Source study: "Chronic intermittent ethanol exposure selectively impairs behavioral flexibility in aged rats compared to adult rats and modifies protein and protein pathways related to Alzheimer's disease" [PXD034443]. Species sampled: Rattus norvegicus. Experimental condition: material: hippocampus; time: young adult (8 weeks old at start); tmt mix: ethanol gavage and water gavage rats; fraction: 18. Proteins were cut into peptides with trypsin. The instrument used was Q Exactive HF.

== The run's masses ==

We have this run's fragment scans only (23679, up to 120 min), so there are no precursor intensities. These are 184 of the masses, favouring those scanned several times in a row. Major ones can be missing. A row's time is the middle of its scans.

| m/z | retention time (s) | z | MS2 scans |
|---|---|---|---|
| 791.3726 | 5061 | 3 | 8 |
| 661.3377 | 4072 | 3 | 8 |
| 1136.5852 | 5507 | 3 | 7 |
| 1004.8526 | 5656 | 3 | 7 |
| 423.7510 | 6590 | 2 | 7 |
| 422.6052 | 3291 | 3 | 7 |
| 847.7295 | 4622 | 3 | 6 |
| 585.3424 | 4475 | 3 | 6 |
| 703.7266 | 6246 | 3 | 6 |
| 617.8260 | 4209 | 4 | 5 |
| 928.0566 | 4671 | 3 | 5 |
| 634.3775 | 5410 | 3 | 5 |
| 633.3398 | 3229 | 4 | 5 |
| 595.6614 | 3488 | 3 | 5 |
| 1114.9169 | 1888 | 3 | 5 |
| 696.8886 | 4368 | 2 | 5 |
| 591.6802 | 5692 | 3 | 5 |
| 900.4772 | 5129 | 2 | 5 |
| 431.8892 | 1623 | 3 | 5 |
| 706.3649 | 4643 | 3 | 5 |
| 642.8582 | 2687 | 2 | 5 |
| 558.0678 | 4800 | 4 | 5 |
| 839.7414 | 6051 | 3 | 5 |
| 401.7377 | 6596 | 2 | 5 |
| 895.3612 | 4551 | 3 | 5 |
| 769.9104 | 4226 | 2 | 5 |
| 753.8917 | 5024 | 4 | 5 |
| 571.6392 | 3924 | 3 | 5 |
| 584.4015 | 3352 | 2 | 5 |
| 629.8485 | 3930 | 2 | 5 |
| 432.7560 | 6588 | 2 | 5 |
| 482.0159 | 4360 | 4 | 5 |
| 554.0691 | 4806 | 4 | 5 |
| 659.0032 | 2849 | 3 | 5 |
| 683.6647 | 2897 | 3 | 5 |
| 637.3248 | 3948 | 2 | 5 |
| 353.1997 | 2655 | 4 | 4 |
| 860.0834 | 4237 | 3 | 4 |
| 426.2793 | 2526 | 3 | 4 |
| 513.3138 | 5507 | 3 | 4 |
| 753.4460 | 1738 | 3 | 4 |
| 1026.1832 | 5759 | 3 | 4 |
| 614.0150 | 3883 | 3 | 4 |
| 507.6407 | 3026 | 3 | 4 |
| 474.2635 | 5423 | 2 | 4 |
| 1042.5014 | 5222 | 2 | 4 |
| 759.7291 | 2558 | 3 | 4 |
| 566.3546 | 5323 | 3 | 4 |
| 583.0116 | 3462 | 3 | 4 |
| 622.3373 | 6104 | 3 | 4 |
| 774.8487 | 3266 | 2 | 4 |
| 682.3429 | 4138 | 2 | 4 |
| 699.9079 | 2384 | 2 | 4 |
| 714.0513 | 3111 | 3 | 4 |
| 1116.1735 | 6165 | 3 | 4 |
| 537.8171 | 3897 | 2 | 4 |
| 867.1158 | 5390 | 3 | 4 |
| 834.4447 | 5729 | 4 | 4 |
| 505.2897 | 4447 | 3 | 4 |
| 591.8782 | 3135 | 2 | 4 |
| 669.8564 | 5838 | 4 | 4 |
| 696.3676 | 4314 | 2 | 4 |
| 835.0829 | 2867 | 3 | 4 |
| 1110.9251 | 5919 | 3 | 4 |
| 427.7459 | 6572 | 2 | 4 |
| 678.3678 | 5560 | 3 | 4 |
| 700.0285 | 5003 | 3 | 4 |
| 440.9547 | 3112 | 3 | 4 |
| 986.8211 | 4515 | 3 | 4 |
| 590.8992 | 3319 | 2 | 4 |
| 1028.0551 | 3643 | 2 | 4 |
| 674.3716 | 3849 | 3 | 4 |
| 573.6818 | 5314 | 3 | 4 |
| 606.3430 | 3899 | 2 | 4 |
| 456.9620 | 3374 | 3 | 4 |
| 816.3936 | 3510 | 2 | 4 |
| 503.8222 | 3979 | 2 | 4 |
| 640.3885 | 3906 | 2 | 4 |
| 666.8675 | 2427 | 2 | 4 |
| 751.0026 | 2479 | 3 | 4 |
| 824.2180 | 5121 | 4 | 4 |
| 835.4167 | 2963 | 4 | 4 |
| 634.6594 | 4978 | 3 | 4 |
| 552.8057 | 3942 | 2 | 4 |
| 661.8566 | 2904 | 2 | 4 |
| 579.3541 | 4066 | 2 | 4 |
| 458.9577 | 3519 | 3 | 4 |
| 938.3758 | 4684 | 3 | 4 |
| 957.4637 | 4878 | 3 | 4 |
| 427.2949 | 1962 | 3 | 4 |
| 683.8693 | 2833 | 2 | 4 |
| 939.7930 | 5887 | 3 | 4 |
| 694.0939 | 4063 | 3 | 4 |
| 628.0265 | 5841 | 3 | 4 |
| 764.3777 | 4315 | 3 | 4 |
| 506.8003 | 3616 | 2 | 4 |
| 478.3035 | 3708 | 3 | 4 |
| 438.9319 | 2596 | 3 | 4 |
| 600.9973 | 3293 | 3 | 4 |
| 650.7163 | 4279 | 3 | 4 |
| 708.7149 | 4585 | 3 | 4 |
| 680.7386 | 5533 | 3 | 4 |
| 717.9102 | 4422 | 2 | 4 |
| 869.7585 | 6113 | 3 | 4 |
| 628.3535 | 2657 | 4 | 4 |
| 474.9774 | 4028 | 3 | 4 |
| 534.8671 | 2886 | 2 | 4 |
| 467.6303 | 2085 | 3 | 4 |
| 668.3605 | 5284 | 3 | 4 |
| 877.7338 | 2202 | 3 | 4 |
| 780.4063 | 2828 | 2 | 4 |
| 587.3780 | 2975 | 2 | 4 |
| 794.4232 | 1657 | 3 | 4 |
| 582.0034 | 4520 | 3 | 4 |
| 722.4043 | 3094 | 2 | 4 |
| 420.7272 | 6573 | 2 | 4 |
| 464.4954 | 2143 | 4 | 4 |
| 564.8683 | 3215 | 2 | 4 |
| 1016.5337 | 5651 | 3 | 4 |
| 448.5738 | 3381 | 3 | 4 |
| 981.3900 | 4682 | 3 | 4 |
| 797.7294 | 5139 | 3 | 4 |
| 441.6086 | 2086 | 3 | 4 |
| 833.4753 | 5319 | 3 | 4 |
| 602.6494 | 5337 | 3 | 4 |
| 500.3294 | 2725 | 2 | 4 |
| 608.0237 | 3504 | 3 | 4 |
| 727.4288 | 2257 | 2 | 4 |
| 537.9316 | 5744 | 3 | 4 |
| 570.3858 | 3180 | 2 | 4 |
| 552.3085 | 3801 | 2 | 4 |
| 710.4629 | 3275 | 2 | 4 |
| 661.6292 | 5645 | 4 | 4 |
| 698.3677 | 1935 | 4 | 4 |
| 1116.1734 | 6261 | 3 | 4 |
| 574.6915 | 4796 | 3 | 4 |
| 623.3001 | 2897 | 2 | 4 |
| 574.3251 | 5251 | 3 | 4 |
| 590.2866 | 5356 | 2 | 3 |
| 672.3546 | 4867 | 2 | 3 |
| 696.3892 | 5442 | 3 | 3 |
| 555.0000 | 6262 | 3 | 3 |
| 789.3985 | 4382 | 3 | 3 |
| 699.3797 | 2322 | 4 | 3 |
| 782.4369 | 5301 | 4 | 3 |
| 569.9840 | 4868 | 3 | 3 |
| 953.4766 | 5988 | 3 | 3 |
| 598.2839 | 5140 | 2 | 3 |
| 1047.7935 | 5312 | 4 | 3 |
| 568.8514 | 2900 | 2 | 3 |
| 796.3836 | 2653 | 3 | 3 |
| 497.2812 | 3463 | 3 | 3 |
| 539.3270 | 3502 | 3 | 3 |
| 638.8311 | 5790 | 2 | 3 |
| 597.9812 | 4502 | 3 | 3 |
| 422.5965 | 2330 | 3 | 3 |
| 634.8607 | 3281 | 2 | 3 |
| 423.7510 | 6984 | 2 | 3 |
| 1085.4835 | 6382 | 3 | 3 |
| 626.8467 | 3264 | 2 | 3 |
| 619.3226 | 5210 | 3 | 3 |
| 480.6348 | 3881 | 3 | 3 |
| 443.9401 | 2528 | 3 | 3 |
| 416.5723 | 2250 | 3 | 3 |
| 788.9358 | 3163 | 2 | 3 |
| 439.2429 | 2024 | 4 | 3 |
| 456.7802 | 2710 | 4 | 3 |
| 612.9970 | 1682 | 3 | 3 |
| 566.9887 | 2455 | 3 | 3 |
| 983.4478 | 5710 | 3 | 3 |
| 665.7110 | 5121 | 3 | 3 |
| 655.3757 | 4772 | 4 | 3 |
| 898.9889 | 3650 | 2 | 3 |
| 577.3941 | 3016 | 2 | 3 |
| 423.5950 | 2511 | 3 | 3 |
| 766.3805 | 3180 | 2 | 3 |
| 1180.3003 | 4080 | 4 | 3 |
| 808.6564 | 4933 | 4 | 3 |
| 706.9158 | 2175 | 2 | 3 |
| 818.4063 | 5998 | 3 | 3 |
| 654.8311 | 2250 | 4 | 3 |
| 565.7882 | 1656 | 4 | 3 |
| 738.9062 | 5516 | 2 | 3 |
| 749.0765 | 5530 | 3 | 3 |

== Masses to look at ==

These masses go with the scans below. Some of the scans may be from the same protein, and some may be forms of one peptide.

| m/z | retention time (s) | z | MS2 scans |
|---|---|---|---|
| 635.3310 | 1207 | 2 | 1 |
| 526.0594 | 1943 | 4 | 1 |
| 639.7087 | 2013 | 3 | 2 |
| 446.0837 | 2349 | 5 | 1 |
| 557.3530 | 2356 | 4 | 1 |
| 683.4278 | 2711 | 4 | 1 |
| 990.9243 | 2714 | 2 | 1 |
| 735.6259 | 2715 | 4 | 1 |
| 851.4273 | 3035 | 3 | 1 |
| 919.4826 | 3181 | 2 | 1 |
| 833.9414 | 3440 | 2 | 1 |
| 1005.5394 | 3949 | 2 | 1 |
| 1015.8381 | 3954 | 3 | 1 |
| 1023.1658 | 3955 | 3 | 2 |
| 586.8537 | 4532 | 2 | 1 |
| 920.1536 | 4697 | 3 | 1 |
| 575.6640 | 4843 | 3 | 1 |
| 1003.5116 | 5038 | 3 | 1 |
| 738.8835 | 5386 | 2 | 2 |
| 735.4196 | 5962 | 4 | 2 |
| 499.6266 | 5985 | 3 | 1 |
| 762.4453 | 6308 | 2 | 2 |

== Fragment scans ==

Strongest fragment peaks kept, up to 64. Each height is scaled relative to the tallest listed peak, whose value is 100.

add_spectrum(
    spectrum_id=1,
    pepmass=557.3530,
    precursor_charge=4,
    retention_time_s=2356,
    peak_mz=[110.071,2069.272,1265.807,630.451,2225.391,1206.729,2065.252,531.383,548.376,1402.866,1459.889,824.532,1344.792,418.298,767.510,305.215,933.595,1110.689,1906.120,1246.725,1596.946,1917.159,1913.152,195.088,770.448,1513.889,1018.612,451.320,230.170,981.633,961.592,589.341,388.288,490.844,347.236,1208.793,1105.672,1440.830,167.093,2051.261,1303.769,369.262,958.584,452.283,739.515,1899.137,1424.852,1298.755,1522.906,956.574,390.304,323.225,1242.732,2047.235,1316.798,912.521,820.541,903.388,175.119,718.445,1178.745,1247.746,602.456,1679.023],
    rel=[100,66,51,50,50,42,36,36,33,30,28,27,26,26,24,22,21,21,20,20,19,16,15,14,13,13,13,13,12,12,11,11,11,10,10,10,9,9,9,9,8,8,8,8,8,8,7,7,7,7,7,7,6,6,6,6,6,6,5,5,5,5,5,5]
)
Likeliest peptide: (tmtpro)-IIVHGHGLDK(tmtpro)PK(tmtpro) - very strong
Source protein: FK506-binding protein-like (Fkbpl, Q6MG81)
Marked peaks: 110.071 immonium H | 167.093 HG-CO internal | 195.088 HG internal | 305.215 tag ion | 390.304 a1+ | 418.298 b1+ | 451.320 y1+ | 490.844 y3++ | 531.383 b2+ | 548.376 y2+ | 602.456 a3+ | 630.451 b3+ | 718.445 GLDK(tmtpro) internal | 739.515 a4+ | 767.510 b4+ | 824.532 b5+ | 933.595 a6+ | 961.592 b6+ | 1018.612 b7+ | 1208.793 y5+ | 1246.725 b9+ | 1265.807 y6+ | 1402.866 y7+ | 1459.889 y8+ | 1596.946 y9+ | 1679.023 b10+

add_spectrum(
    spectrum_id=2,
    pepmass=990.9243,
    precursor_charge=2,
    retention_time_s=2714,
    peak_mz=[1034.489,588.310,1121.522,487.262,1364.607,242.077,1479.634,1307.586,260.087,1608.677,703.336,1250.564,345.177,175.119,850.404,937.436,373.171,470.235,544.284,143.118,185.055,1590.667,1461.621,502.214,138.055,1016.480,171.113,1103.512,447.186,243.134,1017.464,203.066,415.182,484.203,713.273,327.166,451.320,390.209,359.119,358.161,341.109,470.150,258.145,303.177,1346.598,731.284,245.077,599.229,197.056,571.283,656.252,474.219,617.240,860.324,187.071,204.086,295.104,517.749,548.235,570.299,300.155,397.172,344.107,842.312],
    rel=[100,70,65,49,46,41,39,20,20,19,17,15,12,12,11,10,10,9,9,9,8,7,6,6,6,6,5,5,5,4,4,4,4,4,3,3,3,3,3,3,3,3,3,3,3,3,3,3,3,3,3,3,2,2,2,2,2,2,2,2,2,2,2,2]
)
Likeliest peptide: DSGLEDGGESPSFDTPSQR - very strong
Source protein: Sodium-driven chloride bicarbonate exchanger (Slc4a10, Q80ZA5)
Marked peaks: 143.118 GL-CO internal | 171.113 GL internal | 175.119 y1+ | 185.055 b2-H2O+ | 187.071 GE internal | 203.066 b2+ | 242.077 b3-H2O+ | 243.134 LE internal | 245.077 ED internal | 258.145 SGL internal | 260.087 b3+ | 300.155 GLE internal | 303.177 y2+ | 345.177 a4+ | 358.161 LED internal | 359.119 EDGG internal | 373.171 b4+ | 390.209 y3+ | 415.182 GLED internal | 447.186 PSFD internal | 470.235 y4-NH3+ | 474.219 a5+ | 484.203 b5-H2O+ | 487.262 y4+ | 502.214 b5+ | 517.749 y9++ | 548.235 PSFDT internal | 570.299 y5-H2O+ | 571.283 y5-NH3+ | 588.310 y5+ | 599.229 b6-H2O+ | 617.240 b6+ | 656.252 b7-H2O+ | 703.336 y6+ | 713.273 b8-H2O+ | 731.284 b8+ | 842.312 b9-H2O+ | 850.404 y7+ | 860.324 b9+ | 937.436 y8+ | 1016.480 y9-H2O+ | 1017.464 y9-NH3+ | 1034.489 y9+ | 1103.512 y10-H2O+ | 1121.522 y10+ | 1250.564 y11+ | 1307.586 y12+ | 1346.598 y13-H2O+ | 1364.607 y13+ | 1461.621 y14-H2O+ | 1479.634 y14+ | 1590.667 y15-H2O+ | 1608.677 y15+

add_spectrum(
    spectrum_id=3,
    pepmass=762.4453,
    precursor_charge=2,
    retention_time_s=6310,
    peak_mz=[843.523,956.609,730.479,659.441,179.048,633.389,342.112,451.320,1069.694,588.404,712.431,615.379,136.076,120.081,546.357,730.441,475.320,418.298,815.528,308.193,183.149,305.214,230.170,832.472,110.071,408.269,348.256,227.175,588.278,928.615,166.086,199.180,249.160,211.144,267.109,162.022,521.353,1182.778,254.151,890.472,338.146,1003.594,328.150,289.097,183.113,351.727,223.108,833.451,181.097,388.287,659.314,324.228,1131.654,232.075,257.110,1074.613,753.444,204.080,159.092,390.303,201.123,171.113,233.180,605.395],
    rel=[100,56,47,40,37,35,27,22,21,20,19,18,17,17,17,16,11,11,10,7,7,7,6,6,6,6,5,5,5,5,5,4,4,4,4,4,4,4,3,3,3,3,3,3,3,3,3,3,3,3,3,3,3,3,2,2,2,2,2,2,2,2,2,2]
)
Likeliest peptide: (tmtpro)-LQSPIILLYC(cam) - very strong
Source protein: Glutamate receptor ionotropic, NMDA 2B (Grin2b, Q00960)
Marked peaks: 136.076 immonium Y | 179.048 y1+ | 183.149 PI-CO internal | 199.180 II-CO internal | 211.144 PI internal | 227.175 II internal | 305.214 tag ion | 324.228 PII internal | 342.112 y2+ | 390.303 a1+ | 418.298 b1+ | 546.357 b2+ | 605.395 a3+ | 615.379 b3-H2O+ | 633.389 b3+ | 712.431 b4-H2O+ | 730.441 b4+ | 753.444 precursor-H2O++ | 815.528 a5+ | 843.523 b5+ | 928.615 a6+ | 956.609 b6+ | 1069.694 b7+ | 1182.778 b8+

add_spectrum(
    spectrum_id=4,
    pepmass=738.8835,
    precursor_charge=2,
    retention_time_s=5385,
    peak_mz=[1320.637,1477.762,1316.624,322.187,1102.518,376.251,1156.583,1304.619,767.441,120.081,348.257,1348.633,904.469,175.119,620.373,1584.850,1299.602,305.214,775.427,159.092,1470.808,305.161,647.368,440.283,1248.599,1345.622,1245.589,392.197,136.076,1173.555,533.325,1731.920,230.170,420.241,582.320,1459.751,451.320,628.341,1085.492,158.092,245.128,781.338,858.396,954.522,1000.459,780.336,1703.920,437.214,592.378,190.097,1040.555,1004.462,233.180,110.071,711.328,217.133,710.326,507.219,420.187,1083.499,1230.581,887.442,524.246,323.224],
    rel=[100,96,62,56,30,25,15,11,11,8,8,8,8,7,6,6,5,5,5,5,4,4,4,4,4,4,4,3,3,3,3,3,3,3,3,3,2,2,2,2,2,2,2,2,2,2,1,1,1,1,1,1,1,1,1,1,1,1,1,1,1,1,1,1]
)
Likeliest peptide: (tmtpro)-APFFWSDFR - very strong
Source protein: Sodium-driven chloride bicarbonate exchanger (Slc4a10, Q80ZA5)
Marked peaks: 120.081 immonium F | 158.092 y1-NH3+ | 159.092 immonium W | 175.119 y1+ | 305.161 y2-NH3+ | 305.214 tag ion | 322.187 y2+ | 348.257 a1+ | 376.251 b1+ | 392.197 PFF internal | 420.187 y3-NH3+ | 437.214 y3+ | 507.219 y4-NH3+ | 524.246 y4+ | 592.378 a3+ | 620.373 b3+ | 710.326 y5+ | 767.441 b4+ | 780.336 PFFWSD internal | 1004.462 y7+ | 1040.555 b6+ | 1083.499 y8-H2O+

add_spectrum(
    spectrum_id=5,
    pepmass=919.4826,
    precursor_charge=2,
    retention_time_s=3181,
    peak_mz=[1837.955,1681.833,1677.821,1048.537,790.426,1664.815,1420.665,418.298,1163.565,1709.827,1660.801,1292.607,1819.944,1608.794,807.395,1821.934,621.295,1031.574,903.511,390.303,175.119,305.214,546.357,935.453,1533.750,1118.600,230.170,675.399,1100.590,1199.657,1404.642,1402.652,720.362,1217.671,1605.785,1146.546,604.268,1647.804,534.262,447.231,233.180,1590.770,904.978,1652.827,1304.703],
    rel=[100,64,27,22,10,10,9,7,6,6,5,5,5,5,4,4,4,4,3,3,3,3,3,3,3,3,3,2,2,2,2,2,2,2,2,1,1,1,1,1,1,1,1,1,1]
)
Likeliest peptide: (tmtpro)-LQEDLQSVSSGSQR - very strong
Source protein: Diacylglycerol kinase iota (Dgki, F1MAB7)
Marked peaks: 175.119 y1+ | 305.214 tag ion | 390.303 a1+ | 418.298 b1+ | 447.231 y4+ | 534.262 y5+ | 546.357 b2+ | 604.268 y6-NH3+ | 621.295 y6+ | 675.399 b3+ | 720.362 y7+ | 790.426 b4+ | 807.395 y8+ | 903.511 b5+ | 935.453 y9+ | 1031.574 b6+ | 1048.537 y10+ | 1100.590 b7-H2O+ | 1118.600 b7+ | 1146.546 y11-NH3+ | 1163.565 y11+ | 1199.657 b8-H2O+ | 1217.671 b8+ | 1292.607 y12+ | 1304.703 b9+ | 1402.652 y13-H2O+ | 1420.665 y13+ | 1837.955 precursor+

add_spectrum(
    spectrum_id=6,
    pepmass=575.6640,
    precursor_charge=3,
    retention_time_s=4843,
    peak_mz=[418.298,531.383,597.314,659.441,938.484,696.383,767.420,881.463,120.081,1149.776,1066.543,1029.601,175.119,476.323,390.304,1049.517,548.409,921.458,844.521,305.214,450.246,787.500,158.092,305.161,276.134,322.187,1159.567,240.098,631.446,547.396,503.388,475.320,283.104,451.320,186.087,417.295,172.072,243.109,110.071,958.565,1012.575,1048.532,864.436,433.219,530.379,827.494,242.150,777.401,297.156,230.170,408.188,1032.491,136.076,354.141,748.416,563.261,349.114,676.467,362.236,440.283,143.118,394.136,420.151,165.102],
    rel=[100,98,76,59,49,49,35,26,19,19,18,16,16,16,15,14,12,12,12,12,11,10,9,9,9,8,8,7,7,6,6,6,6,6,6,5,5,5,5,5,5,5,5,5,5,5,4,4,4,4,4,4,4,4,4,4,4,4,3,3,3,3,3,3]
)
Likeliest peptide: (tmtpro)-LLQQGNAVFQFR - very strong
Source protein: dolichol kinase (Dolk, D3ZLM6)
Marked peaks: 120.081 immonium F | 158.092 y1-NH3+ | 172.072 GN internal | 175.119 y1+ | 186.087 QG internal | 242.150 LQ internal | 243.109 GNA internal | 276.134 FQ internal | 305.161 y2-NH3+ | 305.214 tag ion | 322.187 y2+ | 390.304 a1+ | 418.298 b1+ | 433.219 y3-NH3+ | 450.246 y3+ | 503.388 a2+ | 531.383 b2+ | 597.314 y4+ | 631.446 a3+ | 659.441 b3+ | 696.383 y5+ | 767.420 y6+ | 787.500 b4+ | 827.494 b5-NH3+ | 844.521 b5+ | 864.436 y7-NH3+ | 881.463 y7+ | 921.458 y8-NH3+ | 938.484 y8+ | 958.565 b6+ | 1012.575 b7-NH3+ | 1029.601 b7+ | 1049.517 y9-NH3+ | 1066.543 y9+

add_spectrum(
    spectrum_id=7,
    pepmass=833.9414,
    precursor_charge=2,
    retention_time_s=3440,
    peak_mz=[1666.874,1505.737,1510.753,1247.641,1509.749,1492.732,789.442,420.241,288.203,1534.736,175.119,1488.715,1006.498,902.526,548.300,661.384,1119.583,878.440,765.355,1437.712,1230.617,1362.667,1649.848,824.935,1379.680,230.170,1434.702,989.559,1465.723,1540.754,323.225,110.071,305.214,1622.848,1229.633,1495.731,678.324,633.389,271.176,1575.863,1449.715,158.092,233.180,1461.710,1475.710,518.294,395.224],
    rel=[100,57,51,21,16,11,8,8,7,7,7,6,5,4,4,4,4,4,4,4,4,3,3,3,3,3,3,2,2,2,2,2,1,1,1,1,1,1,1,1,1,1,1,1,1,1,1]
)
Likeliest peptide: (tmtpro)-DQLQLSC(cam)TELR - very strong
Source protein: Sperm antigen with calponin homology and coiled-coil domains 1 (Specc1, A0A0G2K5D7)
Marked peaks: 158.092 y1-NH3+ | 175.119 y1+ | 271.176 y2-NH3+ | 288.203 y2+ | 305.214 tag ion | 420.241 b1+ | 518.294 y4+ | 548.300 b2+ | 633.389 a3+ | 661.384 b3+ | 678.324 y5+ | 765.355 y6+ | 789.442 b4+ | 824.935 precursor-H2O++ | 878.440 y7+ | 902.526 b5+ | 989.559 b6+ | 1006.498 y8+ | 1119.583 y9+ | 1229.633 y10-H2O+ | 1230.617 y10-NH3+ | 1247.641 y10+ | 1379.680 b9+ | 1666.874 precursor+

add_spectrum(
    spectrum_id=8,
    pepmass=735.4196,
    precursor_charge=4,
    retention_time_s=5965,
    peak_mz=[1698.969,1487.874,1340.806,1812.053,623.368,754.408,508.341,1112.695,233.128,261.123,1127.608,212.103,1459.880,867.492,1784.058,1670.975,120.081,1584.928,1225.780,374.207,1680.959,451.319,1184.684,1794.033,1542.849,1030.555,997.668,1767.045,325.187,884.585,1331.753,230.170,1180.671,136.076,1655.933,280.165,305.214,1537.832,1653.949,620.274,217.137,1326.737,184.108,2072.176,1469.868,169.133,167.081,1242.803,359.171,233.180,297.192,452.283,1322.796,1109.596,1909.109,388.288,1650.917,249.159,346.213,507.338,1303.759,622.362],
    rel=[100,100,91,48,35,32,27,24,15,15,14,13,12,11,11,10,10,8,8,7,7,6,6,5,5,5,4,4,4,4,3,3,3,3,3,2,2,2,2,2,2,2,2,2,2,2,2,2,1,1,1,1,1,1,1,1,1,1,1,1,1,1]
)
Likeliest peptide: (tmtpro)-FK(tmtpro)LDLDFPNLPYLMDGK(tmtpro) - very strong
Source protein: Glutathione S-transferase Mu 5 (Gstm5, Q9Z1B2)
Marked peaks: 120.081 immonium F | 136.076 immonium Y | 184.108 PN-CO internal | 212.103 PN internal | 233.128 PY-CO internal | 261.123 PY internal | 305.214 tag ion | 325.187 PNL internal | 359.171 FPN internal | 374.207 LPY internal | 451.319 y1+ | 452.283 b1+ | 508.341 y2+ | 620.274 PYLMD internal | 623.368 y3+ | 754.408 y4+ | 867.492 y5+ | 884.585 b2+ | 997.668 b3+ | 1030.555 y6+ | 1109.596 y7-H2O+ | 1112.695 b4+ | 1127.608 y7+ | 1225.780 b5+ | 1322.796 b6-H2O+ | 1340.806 b6+ | 1459.880 a7+ | 1469.868 b7-H2O+ | 1487.874 b7+ | 1584.928 b8+ | 1670.975 a9+ | 1680.959 b9-H2O+ | 1698.969 b9+ | 1784.058 a10+ | 1794.033 b10-H2O+ | 1812.053 b10+ | 1909.109 b11+ | 2072.176 b12+

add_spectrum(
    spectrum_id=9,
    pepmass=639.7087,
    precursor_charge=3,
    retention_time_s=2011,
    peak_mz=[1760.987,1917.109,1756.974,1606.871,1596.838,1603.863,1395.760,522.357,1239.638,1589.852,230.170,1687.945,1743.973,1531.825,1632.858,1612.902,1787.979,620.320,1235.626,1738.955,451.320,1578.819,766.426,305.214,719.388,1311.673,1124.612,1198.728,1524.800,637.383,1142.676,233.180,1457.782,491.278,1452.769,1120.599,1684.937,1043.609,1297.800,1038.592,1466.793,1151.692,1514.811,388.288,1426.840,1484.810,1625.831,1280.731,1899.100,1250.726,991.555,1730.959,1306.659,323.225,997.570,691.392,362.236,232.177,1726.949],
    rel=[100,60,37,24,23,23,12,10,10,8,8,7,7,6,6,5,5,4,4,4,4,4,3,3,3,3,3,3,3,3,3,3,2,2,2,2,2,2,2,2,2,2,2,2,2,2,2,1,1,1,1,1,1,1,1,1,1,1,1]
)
Likeliest peptide: (tmtpro)-GEEVK(tmtpro)EDAK(tmtpro) - strong
Source protein: Cytosolic carboxypeptidase 1 (Agtpbp1, A6KAI4)
Marked peaks: 305.214 tag ion | 362.236 b1+ | 451.320 y1+ | 491.278 b2+ | 522.357 y2+ | 620.320 b3+ | 637.383 y3+ | 691.392 a4+ | 719.388 b4+ | 766.426 y4+ | 1151.692 b5+ | 1198.728 y5+ | 1280.731 b6+ | 1297.800 y6+ | 1395.760 b7+ | 1426.840 y7+ | 1466.793 b8+ | 1917.109 precursor+

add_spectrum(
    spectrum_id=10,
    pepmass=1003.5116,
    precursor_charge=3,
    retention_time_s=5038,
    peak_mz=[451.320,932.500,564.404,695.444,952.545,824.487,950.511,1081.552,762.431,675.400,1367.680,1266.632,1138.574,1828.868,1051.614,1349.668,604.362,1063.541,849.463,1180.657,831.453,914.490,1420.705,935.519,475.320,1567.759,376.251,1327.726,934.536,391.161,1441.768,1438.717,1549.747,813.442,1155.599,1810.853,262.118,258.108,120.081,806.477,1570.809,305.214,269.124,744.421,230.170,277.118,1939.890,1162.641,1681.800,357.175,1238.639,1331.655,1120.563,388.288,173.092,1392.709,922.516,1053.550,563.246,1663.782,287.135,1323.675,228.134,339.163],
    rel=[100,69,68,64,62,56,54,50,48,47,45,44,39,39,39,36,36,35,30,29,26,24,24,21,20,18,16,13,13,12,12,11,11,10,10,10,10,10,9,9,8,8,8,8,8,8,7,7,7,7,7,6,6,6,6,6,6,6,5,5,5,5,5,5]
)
Likeliest peptide: (tmtpro)-AVEASSTMGQTAENFEVQEMLK(tmtpro) - very strong
Source protein: Sperm antigen with calponin homology and coiled-coil domains 1 (Specc1, A0A0G2K5D7)
Marked peaks: 120.081 immonium F | 173.092 TA internal | 228.134 VQ internal | 258.108 QE internal | 262.118 NF internal | 269.124 GQT-H2O internal | 277.118 FE internal | 287.135 GQT internal | 305.214 tag ion | 357.175 EVQ internal | 376.251 b1+ | 391.161 ENF internal | 451.320 y1+ | 475.320 b2+ | 564.404 y2+ | 604.362 b3+ | 675.400 b4+ | 695.444 y3+ | 744.421 b5-H2O+ | 762.431 b5+ | 806.477 y4-H2O+ | 824.487 y4+ | 831.453 b6-H2O+ | 849.463 b6+ | 922.516 a7+ | 932.500 b7-H2O+ | 934.536 y5-H2O+ | 935.519 y5-NH3+ | 950.511 b7+ | 952.545 y5+ | 1051.614 y6+ | 1053.550 a8+ | 1063.541 b8-H2O+ | 1081.552 b8+ | 1120.563 b9-H2O+ | 1138.574 b9+ | 1162.641 y7-H2O+ | 1180.657 y7+ | 1238.639 a10+ | 1266.632 b10+ | 1327.726 y8+ | 1349.668 b11-H2O+ | 1367.680 b11+ | 1420.705 b12-H2O+ | 1438.717 b12+ | 1441.768 y9+ | 1549.747 b13-H2O+ | 1567.759 b13+ | 1570.809 y10+ | 1663.782 b14-H2O+ | 1681.800 b14+ | 1810.853 b15-H2O+ | 1828.868 b15+ | 1939.890 b16-H2O+

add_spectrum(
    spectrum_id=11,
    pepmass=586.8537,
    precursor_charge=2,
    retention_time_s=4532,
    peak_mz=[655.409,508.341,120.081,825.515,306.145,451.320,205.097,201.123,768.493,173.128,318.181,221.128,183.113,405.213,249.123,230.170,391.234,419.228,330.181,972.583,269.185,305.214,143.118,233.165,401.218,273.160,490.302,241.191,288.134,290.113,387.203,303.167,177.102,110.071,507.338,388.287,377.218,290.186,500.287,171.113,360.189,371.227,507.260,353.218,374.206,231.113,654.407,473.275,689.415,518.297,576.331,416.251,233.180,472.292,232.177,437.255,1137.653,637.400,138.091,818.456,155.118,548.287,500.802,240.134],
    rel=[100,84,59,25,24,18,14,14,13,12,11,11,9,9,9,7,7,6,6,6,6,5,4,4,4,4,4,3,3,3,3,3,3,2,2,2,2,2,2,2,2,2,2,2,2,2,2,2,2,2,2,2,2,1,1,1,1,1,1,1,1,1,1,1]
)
Likeliest peptide: VTFGLFGK(tmtpro) - very strong
Source protein: Peptidyl-prolyl cis-trans isomerase B (Ppib, P24368)
Marked peaks: 120.081 immonium F | 143.118 GL-CO internal | 171.113 GL internal | 173.128 a2+ | 177.102 FG-CO internal | 183.113 b2-H2O+ | 201.123 b2+ | 205.097 FG internal | 221.128 TF-CO internal | 231.113 TF-H2O internal | 249.123 TF internal | 288.134 TFG-H2O internal | 305.214 tag ion | 306.145 TFG internal | 318.181 FGL internal | 330.181 b3-H2O+ | 377.218 a4+ | 387.203 b4-H2O+ | 405.213 b4+ | 419.228 TFGL internal | 451.320 y1+ | 490.302 a5+ | 500.287 b5-H2O+ | 508.341 y2+ | 518.297 b5+ | 637.400 y3-H2O+ | 655.409 y3+ | 768.493 y4+ | 825.515 y5+ | 972.583 y6+

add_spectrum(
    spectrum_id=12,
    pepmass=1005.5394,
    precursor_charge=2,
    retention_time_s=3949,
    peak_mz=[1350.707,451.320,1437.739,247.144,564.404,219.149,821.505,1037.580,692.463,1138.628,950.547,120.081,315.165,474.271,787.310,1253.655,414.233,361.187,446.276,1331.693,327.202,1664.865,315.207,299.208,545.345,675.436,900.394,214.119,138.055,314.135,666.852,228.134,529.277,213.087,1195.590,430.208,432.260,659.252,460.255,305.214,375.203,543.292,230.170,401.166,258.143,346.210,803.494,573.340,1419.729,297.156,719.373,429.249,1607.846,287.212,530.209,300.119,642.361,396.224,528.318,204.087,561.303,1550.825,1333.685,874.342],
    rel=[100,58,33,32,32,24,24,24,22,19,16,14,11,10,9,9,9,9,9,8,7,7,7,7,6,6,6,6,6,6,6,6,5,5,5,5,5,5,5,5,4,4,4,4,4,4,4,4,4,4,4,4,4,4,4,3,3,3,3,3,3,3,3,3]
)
Likeliest peptide: VFVGGLSPDTSEEQIK(tmtpro) - very strong
Source protein: Heterogeneous nuclear ribonucleoprotein D-like (Hnrnpdl, Q3SWU3)
Marked peaks: 120.081 immonium F | 213.087 PD internal | 214.119 VGG internal | 219.149 a2+ | 228.134 GGL internal | 247.144 b2+ | 258.143 GLS internal | 300.119 SPD internal | 305.214 tag ion | 314.135 PDT internal | 315.165 GGLS internal | 327.202 VGGL internal | 346.210 b3+ | 361.187 FVGG internal | 401.166 SPDT internal | 432.260 a5+ | 451.320 y1+ | 460.255 b5+ | 530.209 PDTSE internal | 545.345 a6+ | 564.404 y2+ | 573.340 b6+ | 642.361 b7-H2O+ | 659.252 PDTSEE internal | 666.852 y9-H2O++ | 675.436 y3-NH3+ | 692.463 y3+ | 719.373 y10++ | 803.494 y4-H2O+ | 821.505 y4+ | 950.547 y5+ | 1037.580 y6+ | 1138.628 y7+ | 1253.655 y8+ | 1333.685 y9-NH3+ | 1350.707 y9+ | 1419.729 y10-H2O+ | 1437.739 y10+ | 1550.825 y11+ | 1607.846 y12+ | 1664.865 y13+

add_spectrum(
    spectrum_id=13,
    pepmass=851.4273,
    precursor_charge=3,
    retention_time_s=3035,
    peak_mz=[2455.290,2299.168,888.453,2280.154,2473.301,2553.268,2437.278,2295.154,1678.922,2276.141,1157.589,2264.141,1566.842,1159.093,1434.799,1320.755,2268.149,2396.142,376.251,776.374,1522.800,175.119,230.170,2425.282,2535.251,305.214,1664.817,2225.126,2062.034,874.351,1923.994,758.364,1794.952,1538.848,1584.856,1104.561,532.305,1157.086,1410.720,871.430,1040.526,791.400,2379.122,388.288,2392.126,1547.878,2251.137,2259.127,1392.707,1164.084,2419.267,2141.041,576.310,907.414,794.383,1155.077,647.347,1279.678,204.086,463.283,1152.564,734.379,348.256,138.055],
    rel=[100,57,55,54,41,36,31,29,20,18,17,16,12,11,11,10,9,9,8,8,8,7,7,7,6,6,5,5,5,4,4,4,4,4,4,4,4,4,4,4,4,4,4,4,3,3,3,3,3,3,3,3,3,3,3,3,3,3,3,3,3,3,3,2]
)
Likeliest peptide: (tmtpro)-ASS(ph)EDMLNK(tmtpro)PGSASSGVAR - strong
Source protein: Sperm antigen with calponin homology and coiled-coil domains 1 (Specc1, A0A0G2K5D7)
Marked peaks: 175.119 y1+ | 305.214 tag ion | 348.256 a1+ | 376.251 b1+ | 463.283 b2+ | 532.305 b3-H3PO4+ | 576.310 y6+ | 647.347 y7+ | 734.379 y8+ | 776.374 b5-H3PO4+ | 791.400 y9+ | 871.430 y10-NH3+ | 874.351 b5+ | 888.453 y10+ | 907.414 b6-H3PO4+ | 1320.755 y11+ | 1434.799 y12+ | 1547.878 y13+ | 1566.842 b9-H3PO4+ | 1664.817 b9+ | 1678.922 y14+

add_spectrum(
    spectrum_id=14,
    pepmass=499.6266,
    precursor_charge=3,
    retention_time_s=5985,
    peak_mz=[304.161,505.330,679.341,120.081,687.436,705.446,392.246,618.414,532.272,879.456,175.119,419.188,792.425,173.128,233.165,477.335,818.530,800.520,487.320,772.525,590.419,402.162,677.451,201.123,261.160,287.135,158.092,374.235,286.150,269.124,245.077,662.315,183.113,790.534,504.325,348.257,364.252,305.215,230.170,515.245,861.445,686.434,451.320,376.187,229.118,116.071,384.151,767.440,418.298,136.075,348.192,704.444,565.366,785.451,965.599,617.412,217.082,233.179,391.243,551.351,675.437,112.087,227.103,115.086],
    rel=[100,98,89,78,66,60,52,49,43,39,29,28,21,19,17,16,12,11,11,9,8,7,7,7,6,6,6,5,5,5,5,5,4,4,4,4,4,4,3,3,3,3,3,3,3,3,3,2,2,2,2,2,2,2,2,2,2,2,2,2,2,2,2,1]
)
Likeliest peptide: (tmtpro)-SLLSLFLDER - very strong
Source protein: dolichol kinase (Dolk, D3ZLM6)
Marked peaks: 112.087 immonium R-NH3 | 120.081 immonium F | 158.092 y1-NH3+ | 173.128 LS-CO internal | 175.119 y1+ | 183.113 LS-H2O internal | 201.123 LS internal | 217.082 DE-CO internal | 229.118 LD internal | 233.165 LF-CO internal | 245.077 DE internal | 261.160 LF internal | 286.150 y2-H2O+ | 287.135 y2-NH3+ | 304.161 y2+ | 305.215 tag ion | 348.192 SLF internal | 364.252 a1+ | 376.187 FLD internal | 392.246 b1+ | 402.162 y3-NH3+ | 419.188 y3+ | 477.335 a2+ | 487.320 b2-H2O+ | 505.330 b2+ | 515.245 y4-NH3+ | 532.272 y4+ | 590.419 a3+ | 618.414 b3+ | 662.315 y5-NH3+ | 677.451 a4+ | 679.341 y5+ | 687.436 b4-H2O+ | 705.446 b4+ | 790.534 a5+ | 792.425 y6+ | 800.520 b5-H2O+ | 818.530 b5+ | 861.445 y7-H2O+ | 879.456 y7+ | 965.599 b6+

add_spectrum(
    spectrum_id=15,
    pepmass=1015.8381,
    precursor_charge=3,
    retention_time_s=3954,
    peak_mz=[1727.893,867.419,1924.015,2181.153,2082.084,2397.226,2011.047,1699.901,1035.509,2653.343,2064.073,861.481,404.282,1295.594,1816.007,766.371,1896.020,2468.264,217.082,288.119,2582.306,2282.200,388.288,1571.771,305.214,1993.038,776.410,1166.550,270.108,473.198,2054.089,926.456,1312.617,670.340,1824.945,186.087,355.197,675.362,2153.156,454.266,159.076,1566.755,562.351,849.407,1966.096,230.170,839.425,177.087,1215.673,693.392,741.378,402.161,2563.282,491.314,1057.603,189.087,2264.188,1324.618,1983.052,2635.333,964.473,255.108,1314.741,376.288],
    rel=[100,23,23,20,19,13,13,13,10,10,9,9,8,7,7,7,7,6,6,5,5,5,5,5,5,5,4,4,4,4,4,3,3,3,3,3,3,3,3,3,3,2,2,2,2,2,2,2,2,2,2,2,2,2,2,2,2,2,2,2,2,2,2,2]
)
Likeliest peptide: (tmtpro)-VSDC(cam)TPAMEK(tmtpro)PVSAVTDANASEAS - very strong
Source protein: Golgi reassembly stacking protein 2 (Gorasp2, A0A8I6A616)
Marked peaks: 159.076 y2-H2O+ | 177.087 y2+ | 186.087 AN internal | 189.087 TD-CO internal | 217.082 TD internal | 288.119 y3-H2O+ | 305.214 tag ion | 355.197 PVSA internal | 376.288 a1+ | 402.161 TDAN internal | 404.282 b1+ | 454.266 PVSAV internal | 491.314 b2+ | 562.351 EK(tmtpro) internal | 693.392 MEK(tmtpro) internal | 766.371 b4+ | 839.425 a5+ | 849.407 b5-H2O+ | 861.481 PAMEK(tmtpro) internal | 867.419 b5+ | 964.473 b6+ | 1035.509 b7+ | 1166.550 b8+ | 1295.594 b9+ | 1312.617 y23-H2O++ | 1699.901 a10+ | 1727.893 b10+ | 1824.945 b11+ | 1896.020 a12+ | 1924.015 b12+ | 1983.052 a13+ | 1993.038 b13-H2O+ | 2011.047 b13+ | 2054.089 a14+ | 2064.073 b14-H2O+ | 2082.084 b14+ | 2153.156 a15+ | 2181.153 b15+ | 2264.188 b16-H2O+ | 2282.200 b16+ | 2397.226 b17+ | 2468.264 b18+ | 2582.306 b19+ | 2635.333 b20-H2O+ | 2653.343 b20+

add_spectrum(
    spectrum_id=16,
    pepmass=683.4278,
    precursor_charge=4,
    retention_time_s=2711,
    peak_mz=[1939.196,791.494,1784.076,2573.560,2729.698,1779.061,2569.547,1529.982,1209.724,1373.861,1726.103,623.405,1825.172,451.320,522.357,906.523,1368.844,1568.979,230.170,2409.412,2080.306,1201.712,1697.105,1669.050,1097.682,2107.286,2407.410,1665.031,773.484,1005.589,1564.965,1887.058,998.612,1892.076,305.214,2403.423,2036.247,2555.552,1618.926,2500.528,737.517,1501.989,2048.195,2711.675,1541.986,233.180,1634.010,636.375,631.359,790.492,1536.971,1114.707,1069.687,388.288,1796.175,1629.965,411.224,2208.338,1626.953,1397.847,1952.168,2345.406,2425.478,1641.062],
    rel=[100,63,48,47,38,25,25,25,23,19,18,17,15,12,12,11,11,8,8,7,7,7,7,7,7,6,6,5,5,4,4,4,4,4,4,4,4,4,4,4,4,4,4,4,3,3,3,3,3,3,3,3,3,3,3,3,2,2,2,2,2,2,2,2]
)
Likeliest peptide: (tmtpro)-K(tmtpro)SSSVK(tmtpro)PVVDPATAK(tmtpro) - very strong
Source protein: Anamorsin (Ciapin1, Q5XID1)
Marked peaks: 305.214 tag ion | 411.224 PVVD internal | 451.320 y1+ | 522.357 y2+ | 623.405 y3+ | 737.517 b1+ | 773.484 y5-H2O+ | 791.494 y5+ | 906.523 y6+ | 998.612 b4+ | 1005.589 y7+ | 1069.687 a5+ | 1097.682 b5+ | 1201.712 y9+ | 1501.989 a6+ | 1529.982 b6+ | 1634.010 y10+ | 1726.103 b8+ | 1825.172 b9+

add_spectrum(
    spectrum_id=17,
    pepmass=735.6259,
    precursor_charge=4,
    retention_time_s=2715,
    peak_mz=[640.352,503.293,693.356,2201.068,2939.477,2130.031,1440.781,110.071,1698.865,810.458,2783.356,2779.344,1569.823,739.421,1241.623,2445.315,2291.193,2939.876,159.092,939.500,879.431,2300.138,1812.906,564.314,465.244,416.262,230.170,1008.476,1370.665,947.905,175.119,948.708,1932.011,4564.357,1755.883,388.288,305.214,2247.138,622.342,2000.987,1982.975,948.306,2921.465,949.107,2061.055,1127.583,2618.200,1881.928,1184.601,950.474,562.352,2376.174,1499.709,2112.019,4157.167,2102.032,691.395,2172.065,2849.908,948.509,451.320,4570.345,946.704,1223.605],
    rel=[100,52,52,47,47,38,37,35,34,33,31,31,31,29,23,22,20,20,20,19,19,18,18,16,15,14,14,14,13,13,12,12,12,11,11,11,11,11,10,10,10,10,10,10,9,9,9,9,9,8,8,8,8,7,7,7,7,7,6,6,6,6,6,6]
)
Likeliest peptide: (tmtpro)-C(cam)VEWEK(tmtpro)EEGGSTEAVHSGLAR - very strong
Source protein: HECT domain E3 ubiquitin protein ligase 4 (Hectd4, A0A8I5ZZM0)
Marked peaks: 110.071 immonium H | 159.092 immonium W | 175.119 y1+ | 305.214 tag ion | 416.262 y4+ | 465.244 b1+ | 503.293 y5+ | 562.352 EK(tmtpro) internal | 564.314 b2+ | 622.342 y6-H2O+ | 640.352 y6+ | 691.395 EK(tmtpro)E internal | 693.356 b3+ | 739.421 y7+ | 810.458 y8+ | 879.431 b4+ | 939.500 y9+ | 950.474 b11++ | 1008.476 b5+ | 1127.583 y11+ | 1184.601 y12+ | 1223.605 y13-H2O+ | 1241.623 y13+ | 1370.665 y14+ | 1440.781 b6+ | 1499.709 y15+ | 1569.823 b7+ | 1698.865 b8+ | 1755.883 b9+ | 1812.906 b10+ | 1881.928 b11-H2O+ | 1932.011 y16+ | 1982.975 b12-H2O+ | 2000.987 b12+ | 2061.055 y17+ | 2102.032 a13+ | 2112.019 b13-H2O+ | 2130.031 b13+ | 2201.068 b14+ | 2247.138 y18+ | 2300.138 b15+ | 2376.174 y19+ | 2939.477 precursor+

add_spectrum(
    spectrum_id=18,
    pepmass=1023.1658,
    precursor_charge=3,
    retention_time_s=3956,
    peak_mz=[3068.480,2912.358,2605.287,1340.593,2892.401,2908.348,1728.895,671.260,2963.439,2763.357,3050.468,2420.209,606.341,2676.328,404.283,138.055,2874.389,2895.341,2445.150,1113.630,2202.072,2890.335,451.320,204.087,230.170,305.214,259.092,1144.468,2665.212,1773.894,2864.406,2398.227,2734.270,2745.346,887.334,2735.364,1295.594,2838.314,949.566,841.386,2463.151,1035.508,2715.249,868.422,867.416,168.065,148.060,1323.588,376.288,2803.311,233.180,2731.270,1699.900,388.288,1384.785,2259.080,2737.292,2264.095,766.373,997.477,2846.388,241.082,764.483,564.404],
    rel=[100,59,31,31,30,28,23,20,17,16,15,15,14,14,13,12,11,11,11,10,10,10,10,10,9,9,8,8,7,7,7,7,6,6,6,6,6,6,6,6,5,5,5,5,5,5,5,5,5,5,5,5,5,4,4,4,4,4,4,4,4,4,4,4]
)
Likeliest peptide: (tmtpro)-VSDC(cam)TPAMEK(tmtpro)PVSAVTDANASEAS, carrying a sodium ion in place of a proton (+21.982 Da) at an undetermined site - weak
Source protein: Golgi reassembly stacking protein 2 (Gorasp2, A0A8I6A616), if the peptide is right
Marked peaks: 305.214 tag ion | 376.288 a1+ | 404.283 b1+ | 606.341 b3+ | 671.260 y7+ | 766.373 b4+ | 867.416 b5+ | 868.422 b5+ isotope | 887.334 y9+ | 1035.508 b7+ | 1144.468 y12+ | 1295.594 b9+ | 1340.593 y14+ | 2874.389 b22-NH3+

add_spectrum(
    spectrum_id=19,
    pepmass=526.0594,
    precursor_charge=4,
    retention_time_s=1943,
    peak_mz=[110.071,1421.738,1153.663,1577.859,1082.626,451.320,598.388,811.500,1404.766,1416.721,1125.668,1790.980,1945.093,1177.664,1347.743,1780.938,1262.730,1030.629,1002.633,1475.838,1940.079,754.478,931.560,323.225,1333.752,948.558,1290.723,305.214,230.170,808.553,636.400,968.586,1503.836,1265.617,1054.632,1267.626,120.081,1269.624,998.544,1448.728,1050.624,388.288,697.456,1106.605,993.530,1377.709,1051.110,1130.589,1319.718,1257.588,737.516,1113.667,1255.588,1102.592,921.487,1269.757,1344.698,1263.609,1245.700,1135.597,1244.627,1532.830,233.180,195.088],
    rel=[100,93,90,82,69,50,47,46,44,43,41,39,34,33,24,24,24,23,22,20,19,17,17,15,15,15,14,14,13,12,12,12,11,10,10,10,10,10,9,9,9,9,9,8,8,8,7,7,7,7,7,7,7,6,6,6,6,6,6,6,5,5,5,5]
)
Likeliest peptide: (tmtpro)-K(tmtpro)AC(cam)NAHGGVFK(tmtpro) - very strong
Source protein: HECT domain E3 ubiquitin protein ligase 4 (Hectd4, A0A8I5ZZM0)
Marked peaks: 110.071 immonium H | 120.081 immonium F | 195.088 HG internal | 305.214 tag ion | 451.320 y1+ | 598.388 y2+ | 697.456 y3+ | 737.516 b1+ | 754.478 y4+ | 808.553 b2+ | 811.500 y5+ | 948.558 y6+ | 968.586 b3+ | 1051.110 precursor++ | 1054.632 a4+ | 1082.626 b4+ | 1125.668 a5+ | 1153.663 b5+ | 1262.730 a6+ | 1290.723 b6+ | 1347.743 b7+ | 1404.766 b8+ | 1475.838 a9+ | 1503.836 b9+

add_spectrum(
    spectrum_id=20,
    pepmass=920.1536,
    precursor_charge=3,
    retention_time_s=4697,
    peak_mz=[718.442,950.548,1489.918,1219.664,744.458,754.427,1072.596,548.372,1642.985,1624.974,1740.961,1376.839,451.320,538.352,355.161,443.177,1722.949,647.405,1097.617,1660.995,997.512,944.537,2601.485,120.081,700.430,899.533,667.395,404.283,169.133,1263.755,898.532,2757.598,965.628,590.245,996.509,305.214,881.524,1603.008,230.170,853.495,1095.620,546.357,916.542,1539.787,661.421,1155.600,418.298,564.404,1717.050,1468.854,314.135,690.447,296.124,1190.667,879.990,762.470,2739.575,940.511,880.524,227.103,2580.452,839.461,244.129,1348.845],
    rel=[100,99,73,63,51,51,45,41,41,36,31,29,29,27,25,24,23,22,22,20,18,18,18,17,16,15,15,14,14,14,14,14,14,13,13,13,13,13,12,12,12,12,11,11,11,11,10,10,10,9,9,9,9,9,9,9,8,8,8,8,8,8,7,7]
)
Likeliest peptide: (tmtpro)-LQTAPEQFPSEEFPVSESK(tmtpro) - very strong
Source protein: HECT domain E3 ubiquitin protein ligase 4 (Hectd4, A0A8I5ZZM0)
Marked peaks: 120.081 immonium F | 227.103 PE internal | 296.124 PSE-H2O internal | 305.214 tag ion | 314.135 PSE internal | 355.161 PEQ internal | 418.298 b1+ | 443.177 PSEE internal | 451.320 y1+ | 538.352 y2+ | 546.357 b2+ | 590.245 PSEEF internal | 647.405 b3+ | 667.395 y3+ | 690.447 a4+ | 700.430 b4-H2O+ | 718.442 b4+ | 754.427 y4+ | 853.495 y5+ | 916.542 a6+ | 944.537 b6+ | 950.548 y6+ | 1072.596 b7+ | 1097.617 y7+ | 1219.664 b8+ | 1539.787 y11+

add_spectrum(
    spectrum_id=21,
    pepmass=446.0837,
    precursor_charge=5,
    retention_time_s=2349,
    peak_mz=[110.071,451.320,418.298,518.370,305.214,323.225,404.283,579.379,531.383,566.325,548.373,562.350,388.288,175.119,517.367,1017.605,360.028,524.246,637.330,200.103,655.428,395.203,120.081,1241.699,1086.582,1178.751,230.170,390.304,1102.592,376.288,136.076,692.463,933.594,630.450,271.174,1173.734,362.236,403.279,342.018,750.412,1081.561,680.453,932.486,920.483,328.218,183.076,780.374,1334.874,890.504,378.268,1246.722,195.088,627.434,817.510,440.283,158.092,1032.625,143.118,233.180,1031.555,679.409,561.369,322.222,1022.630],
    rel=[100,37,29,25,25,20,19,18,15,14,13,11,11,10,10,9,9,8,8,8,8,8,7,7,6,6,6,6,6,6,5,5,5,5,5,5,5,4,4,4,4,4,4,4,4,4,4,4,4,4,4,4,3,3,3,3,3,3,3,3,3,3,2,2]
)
The same neutral mass as scan 1, at another charge and at about the same time. The peaks in common include scan 1's b1+, b2+, b3+, b9+, y1+ and y2+.
Likeliest peptide: (tmtpro)-IIVHGHGLDK(tmtpro)PK(tmtpro) - very strong
Source protein: FK506-binding protein-like (Fkbpl, Q6MG81)
Marked peaks: 110.071 immonium H | 305.214 tag ion | 390.304 a1+ | 418.298 b1+ | 451.320 y1+ | 531.383 b2+ | 548.373 y2+ | 630.450 b3+ | 1246.722 b9+

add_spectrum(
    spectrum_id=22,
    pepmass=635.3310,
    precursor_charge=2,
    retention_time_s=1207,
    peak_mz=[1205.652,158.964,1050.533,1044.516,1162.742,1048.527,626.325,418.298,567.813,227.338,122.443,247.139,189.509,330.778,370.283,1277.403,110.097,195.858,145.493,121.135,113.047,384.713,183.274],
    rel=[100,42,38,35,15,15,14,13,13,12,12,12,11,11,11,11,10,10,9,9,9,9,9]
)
Likeliest peptide: unidentified

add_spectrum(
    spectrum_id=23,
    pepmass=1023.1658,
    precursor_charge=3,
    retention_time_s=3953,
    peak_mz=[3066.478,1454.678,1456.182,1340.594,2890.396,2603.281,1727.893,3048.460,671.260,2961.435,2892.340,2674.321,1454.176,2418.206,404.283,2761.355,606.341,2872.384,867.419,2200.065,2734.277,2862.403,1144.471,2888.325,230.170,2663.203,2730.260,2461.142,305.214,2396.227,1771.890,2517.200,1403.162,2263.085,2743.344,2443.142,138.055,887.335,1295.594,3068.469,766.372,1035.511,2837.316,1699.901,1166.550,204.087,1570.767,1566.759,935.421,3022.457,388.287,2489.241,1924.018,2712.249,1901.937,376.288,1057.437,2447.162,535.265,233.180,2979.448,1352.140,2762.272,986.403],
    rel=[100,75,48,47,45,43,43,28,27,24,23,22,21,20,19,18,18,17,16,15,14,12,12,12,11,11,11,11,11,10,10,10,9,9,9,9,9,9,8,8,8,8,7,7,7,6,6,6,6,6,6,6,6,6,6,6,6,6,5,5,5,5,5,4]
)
Compared with scan 15, this peptide measures about 21.98 Da heavier. Shared peaks include scan 15's b1+, b4+, b5+, b7+, b8+, b9+, b10+ and b12+.
Likeliest peptide: (tmtpro)-VSDC(cam)TPAMEK(tmtpro)PVSAVTDANASEAS with a sodium ion in place of a proton (+21.982 Da); the site is not settled - strong
Source protein: Golgi reassembly stacking protein 2 (Gorasp2, A0A8I6A616)
Marked peaks: 305.214 tag ion | 376.288 a1+ | 404.283 b1+ | 606.341 b3+ | 671.260 y7+ | 766.372 b4+ | 867.419 b5+ | 887.335 y9+ | 986.403 y10+ | 1035.511 b7+ | 1057.437 y11+ | 1144.471 y12+ | 1166.550 b8+ | 1295.594 b9+ | 1340.594 y14+ | 1699.901 a10+ | 1727.893 b10+ | 1901.937 y16+ | 1924.018 b12+

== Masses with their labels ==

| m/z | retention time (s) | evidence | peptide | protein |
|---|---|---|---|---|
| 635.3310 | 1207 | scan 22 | not assigned | - |
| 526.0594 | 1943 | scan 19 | (tmtpro)-K(tmtpro)AC(cam)NAHGGVFK(tmtpro) | Hectd4 |
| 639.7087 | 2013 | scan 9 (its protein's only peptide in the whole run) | (tmtpro)-GEEVK(tmtpro)EDAK(tmtpro) | Agtpbp1 (rests on one peptide) |
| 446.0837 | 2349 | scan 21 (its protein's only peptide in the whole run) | (tmtpro)-IIVHGHGLDK(tmtpro)PK(tmtpro) | Fkbpl (rests on one peptide) |
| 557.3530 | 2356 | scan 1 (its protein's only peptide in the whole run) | (tmtpro)-IIVHGHGLDK(tmtpro)PK(tmtpro) | Fkbpl (rests on one peptide) |
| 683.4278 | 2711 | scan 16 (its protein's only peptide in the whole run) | (tmtpro)-K(tmtpro)SSSVK(tmtpro)PVVDPATAK(tmtpro) | Ciapin1 (rests on one peptide) |
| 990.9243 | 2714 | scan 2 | DSGLEDGGESPSFDTPSQR | Slc4a10 |
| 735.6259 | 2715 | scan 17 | (tmtpro)-C(cam)VEWEK(tmtpro)EEGGSTEAVHSGLAR | Hectd4 |
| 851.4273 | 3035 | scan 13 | (tmtpro)-ASS(ph)EDMLNK(tmtpro)PGSASSGVAR | Specc1 |
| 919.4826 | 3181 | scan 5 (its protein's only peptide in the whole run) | (tmtpro)-LQEDLQSVSSGSQR | Dgki (rests on one peptide) |
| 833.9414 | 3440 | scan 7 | (tmtpro)-DQLQLSC(cam)TELR | Specc1 |
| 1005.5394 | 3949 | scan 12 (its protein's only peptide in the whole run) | VFVGGLSPDTSEEQIK(tmtpro) | Hnrnpdl (rests on one peptide) |
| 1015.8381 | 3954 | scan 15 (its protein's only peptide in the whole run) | (tmtpro)-VSDC(cam)TPAMEK(tmtpro)PVSAVTDANASEAS | Gorasp2 (rests on one peptide) |
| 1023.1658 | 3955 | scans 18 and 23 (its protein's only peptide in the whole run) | (tmtpro)-VSDC(cam)TPAMEK(tmtpro)PVSAVTDANASEAS and a sodium ion in place of a proton (+21.982 Da), position not fixed by the fragments | Gorasp2 (rests on one peptide) |
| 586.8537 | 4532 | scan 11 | VTFGLFGK(tmtpro) | Ppib |
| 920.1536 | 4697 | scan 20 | (tmtpro)-LQTAPEQFPSEEFPVSESK(tmtpro) | Hectd4 |
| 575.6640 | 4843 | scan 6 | (tmtpro)-LLQQGNAVFQFR | Dolk |
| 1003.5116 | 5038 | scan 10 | (tmtpro)-AVEASSTMGQTAENFEVQEMLK(tmtpro) | Specc1 |
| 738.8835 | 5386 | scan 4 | (tmtpro)-APFFWSDFR | Slc4a10 |
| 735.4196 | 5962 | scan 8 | (tmtpro)-FK(tmtpro)LDLDFPNLPYLMDGK(tmtpro) | Gstm5 |
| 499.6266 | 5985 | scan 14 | (tmtpro)-SLLSLFLDER | Dolk |
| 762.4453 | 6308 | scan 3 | (tmtpro)-LQSPIILLYC(cam) | Grin2b |

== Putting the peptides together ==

- Scans 2 and 4: 2 peptides of Sodium-driven chloride bicarbonate exchanger (Slc4a10, Q80ZA5). These scans cover residues 80-98 and 493-501 of its 1117 residues.
- Scans 6 and 14: 2 peptides of dolichol kinase (Dolk, D3ZLM6). These scans cover residues 63-74 and 388-397 of its 536 residues.
- Scans 7, 10 and 13: 3 peptides of Sperm antigen with calponin homology and coiled-coil domains 1 (Specc1, A0A0G2K5D7). These scans cover residues 53-71, 564-585 and 592-602 of its 1058 residues.
- Scans 17, 19 and 20: 3 peptides of HECT domain E3 ubiquitin protein ligase 4 (Hectd4, A0A8I5ZZM0). These scans cover residues 1845-1865, 3073-3091 and 3508-3518 of its 4506 residues.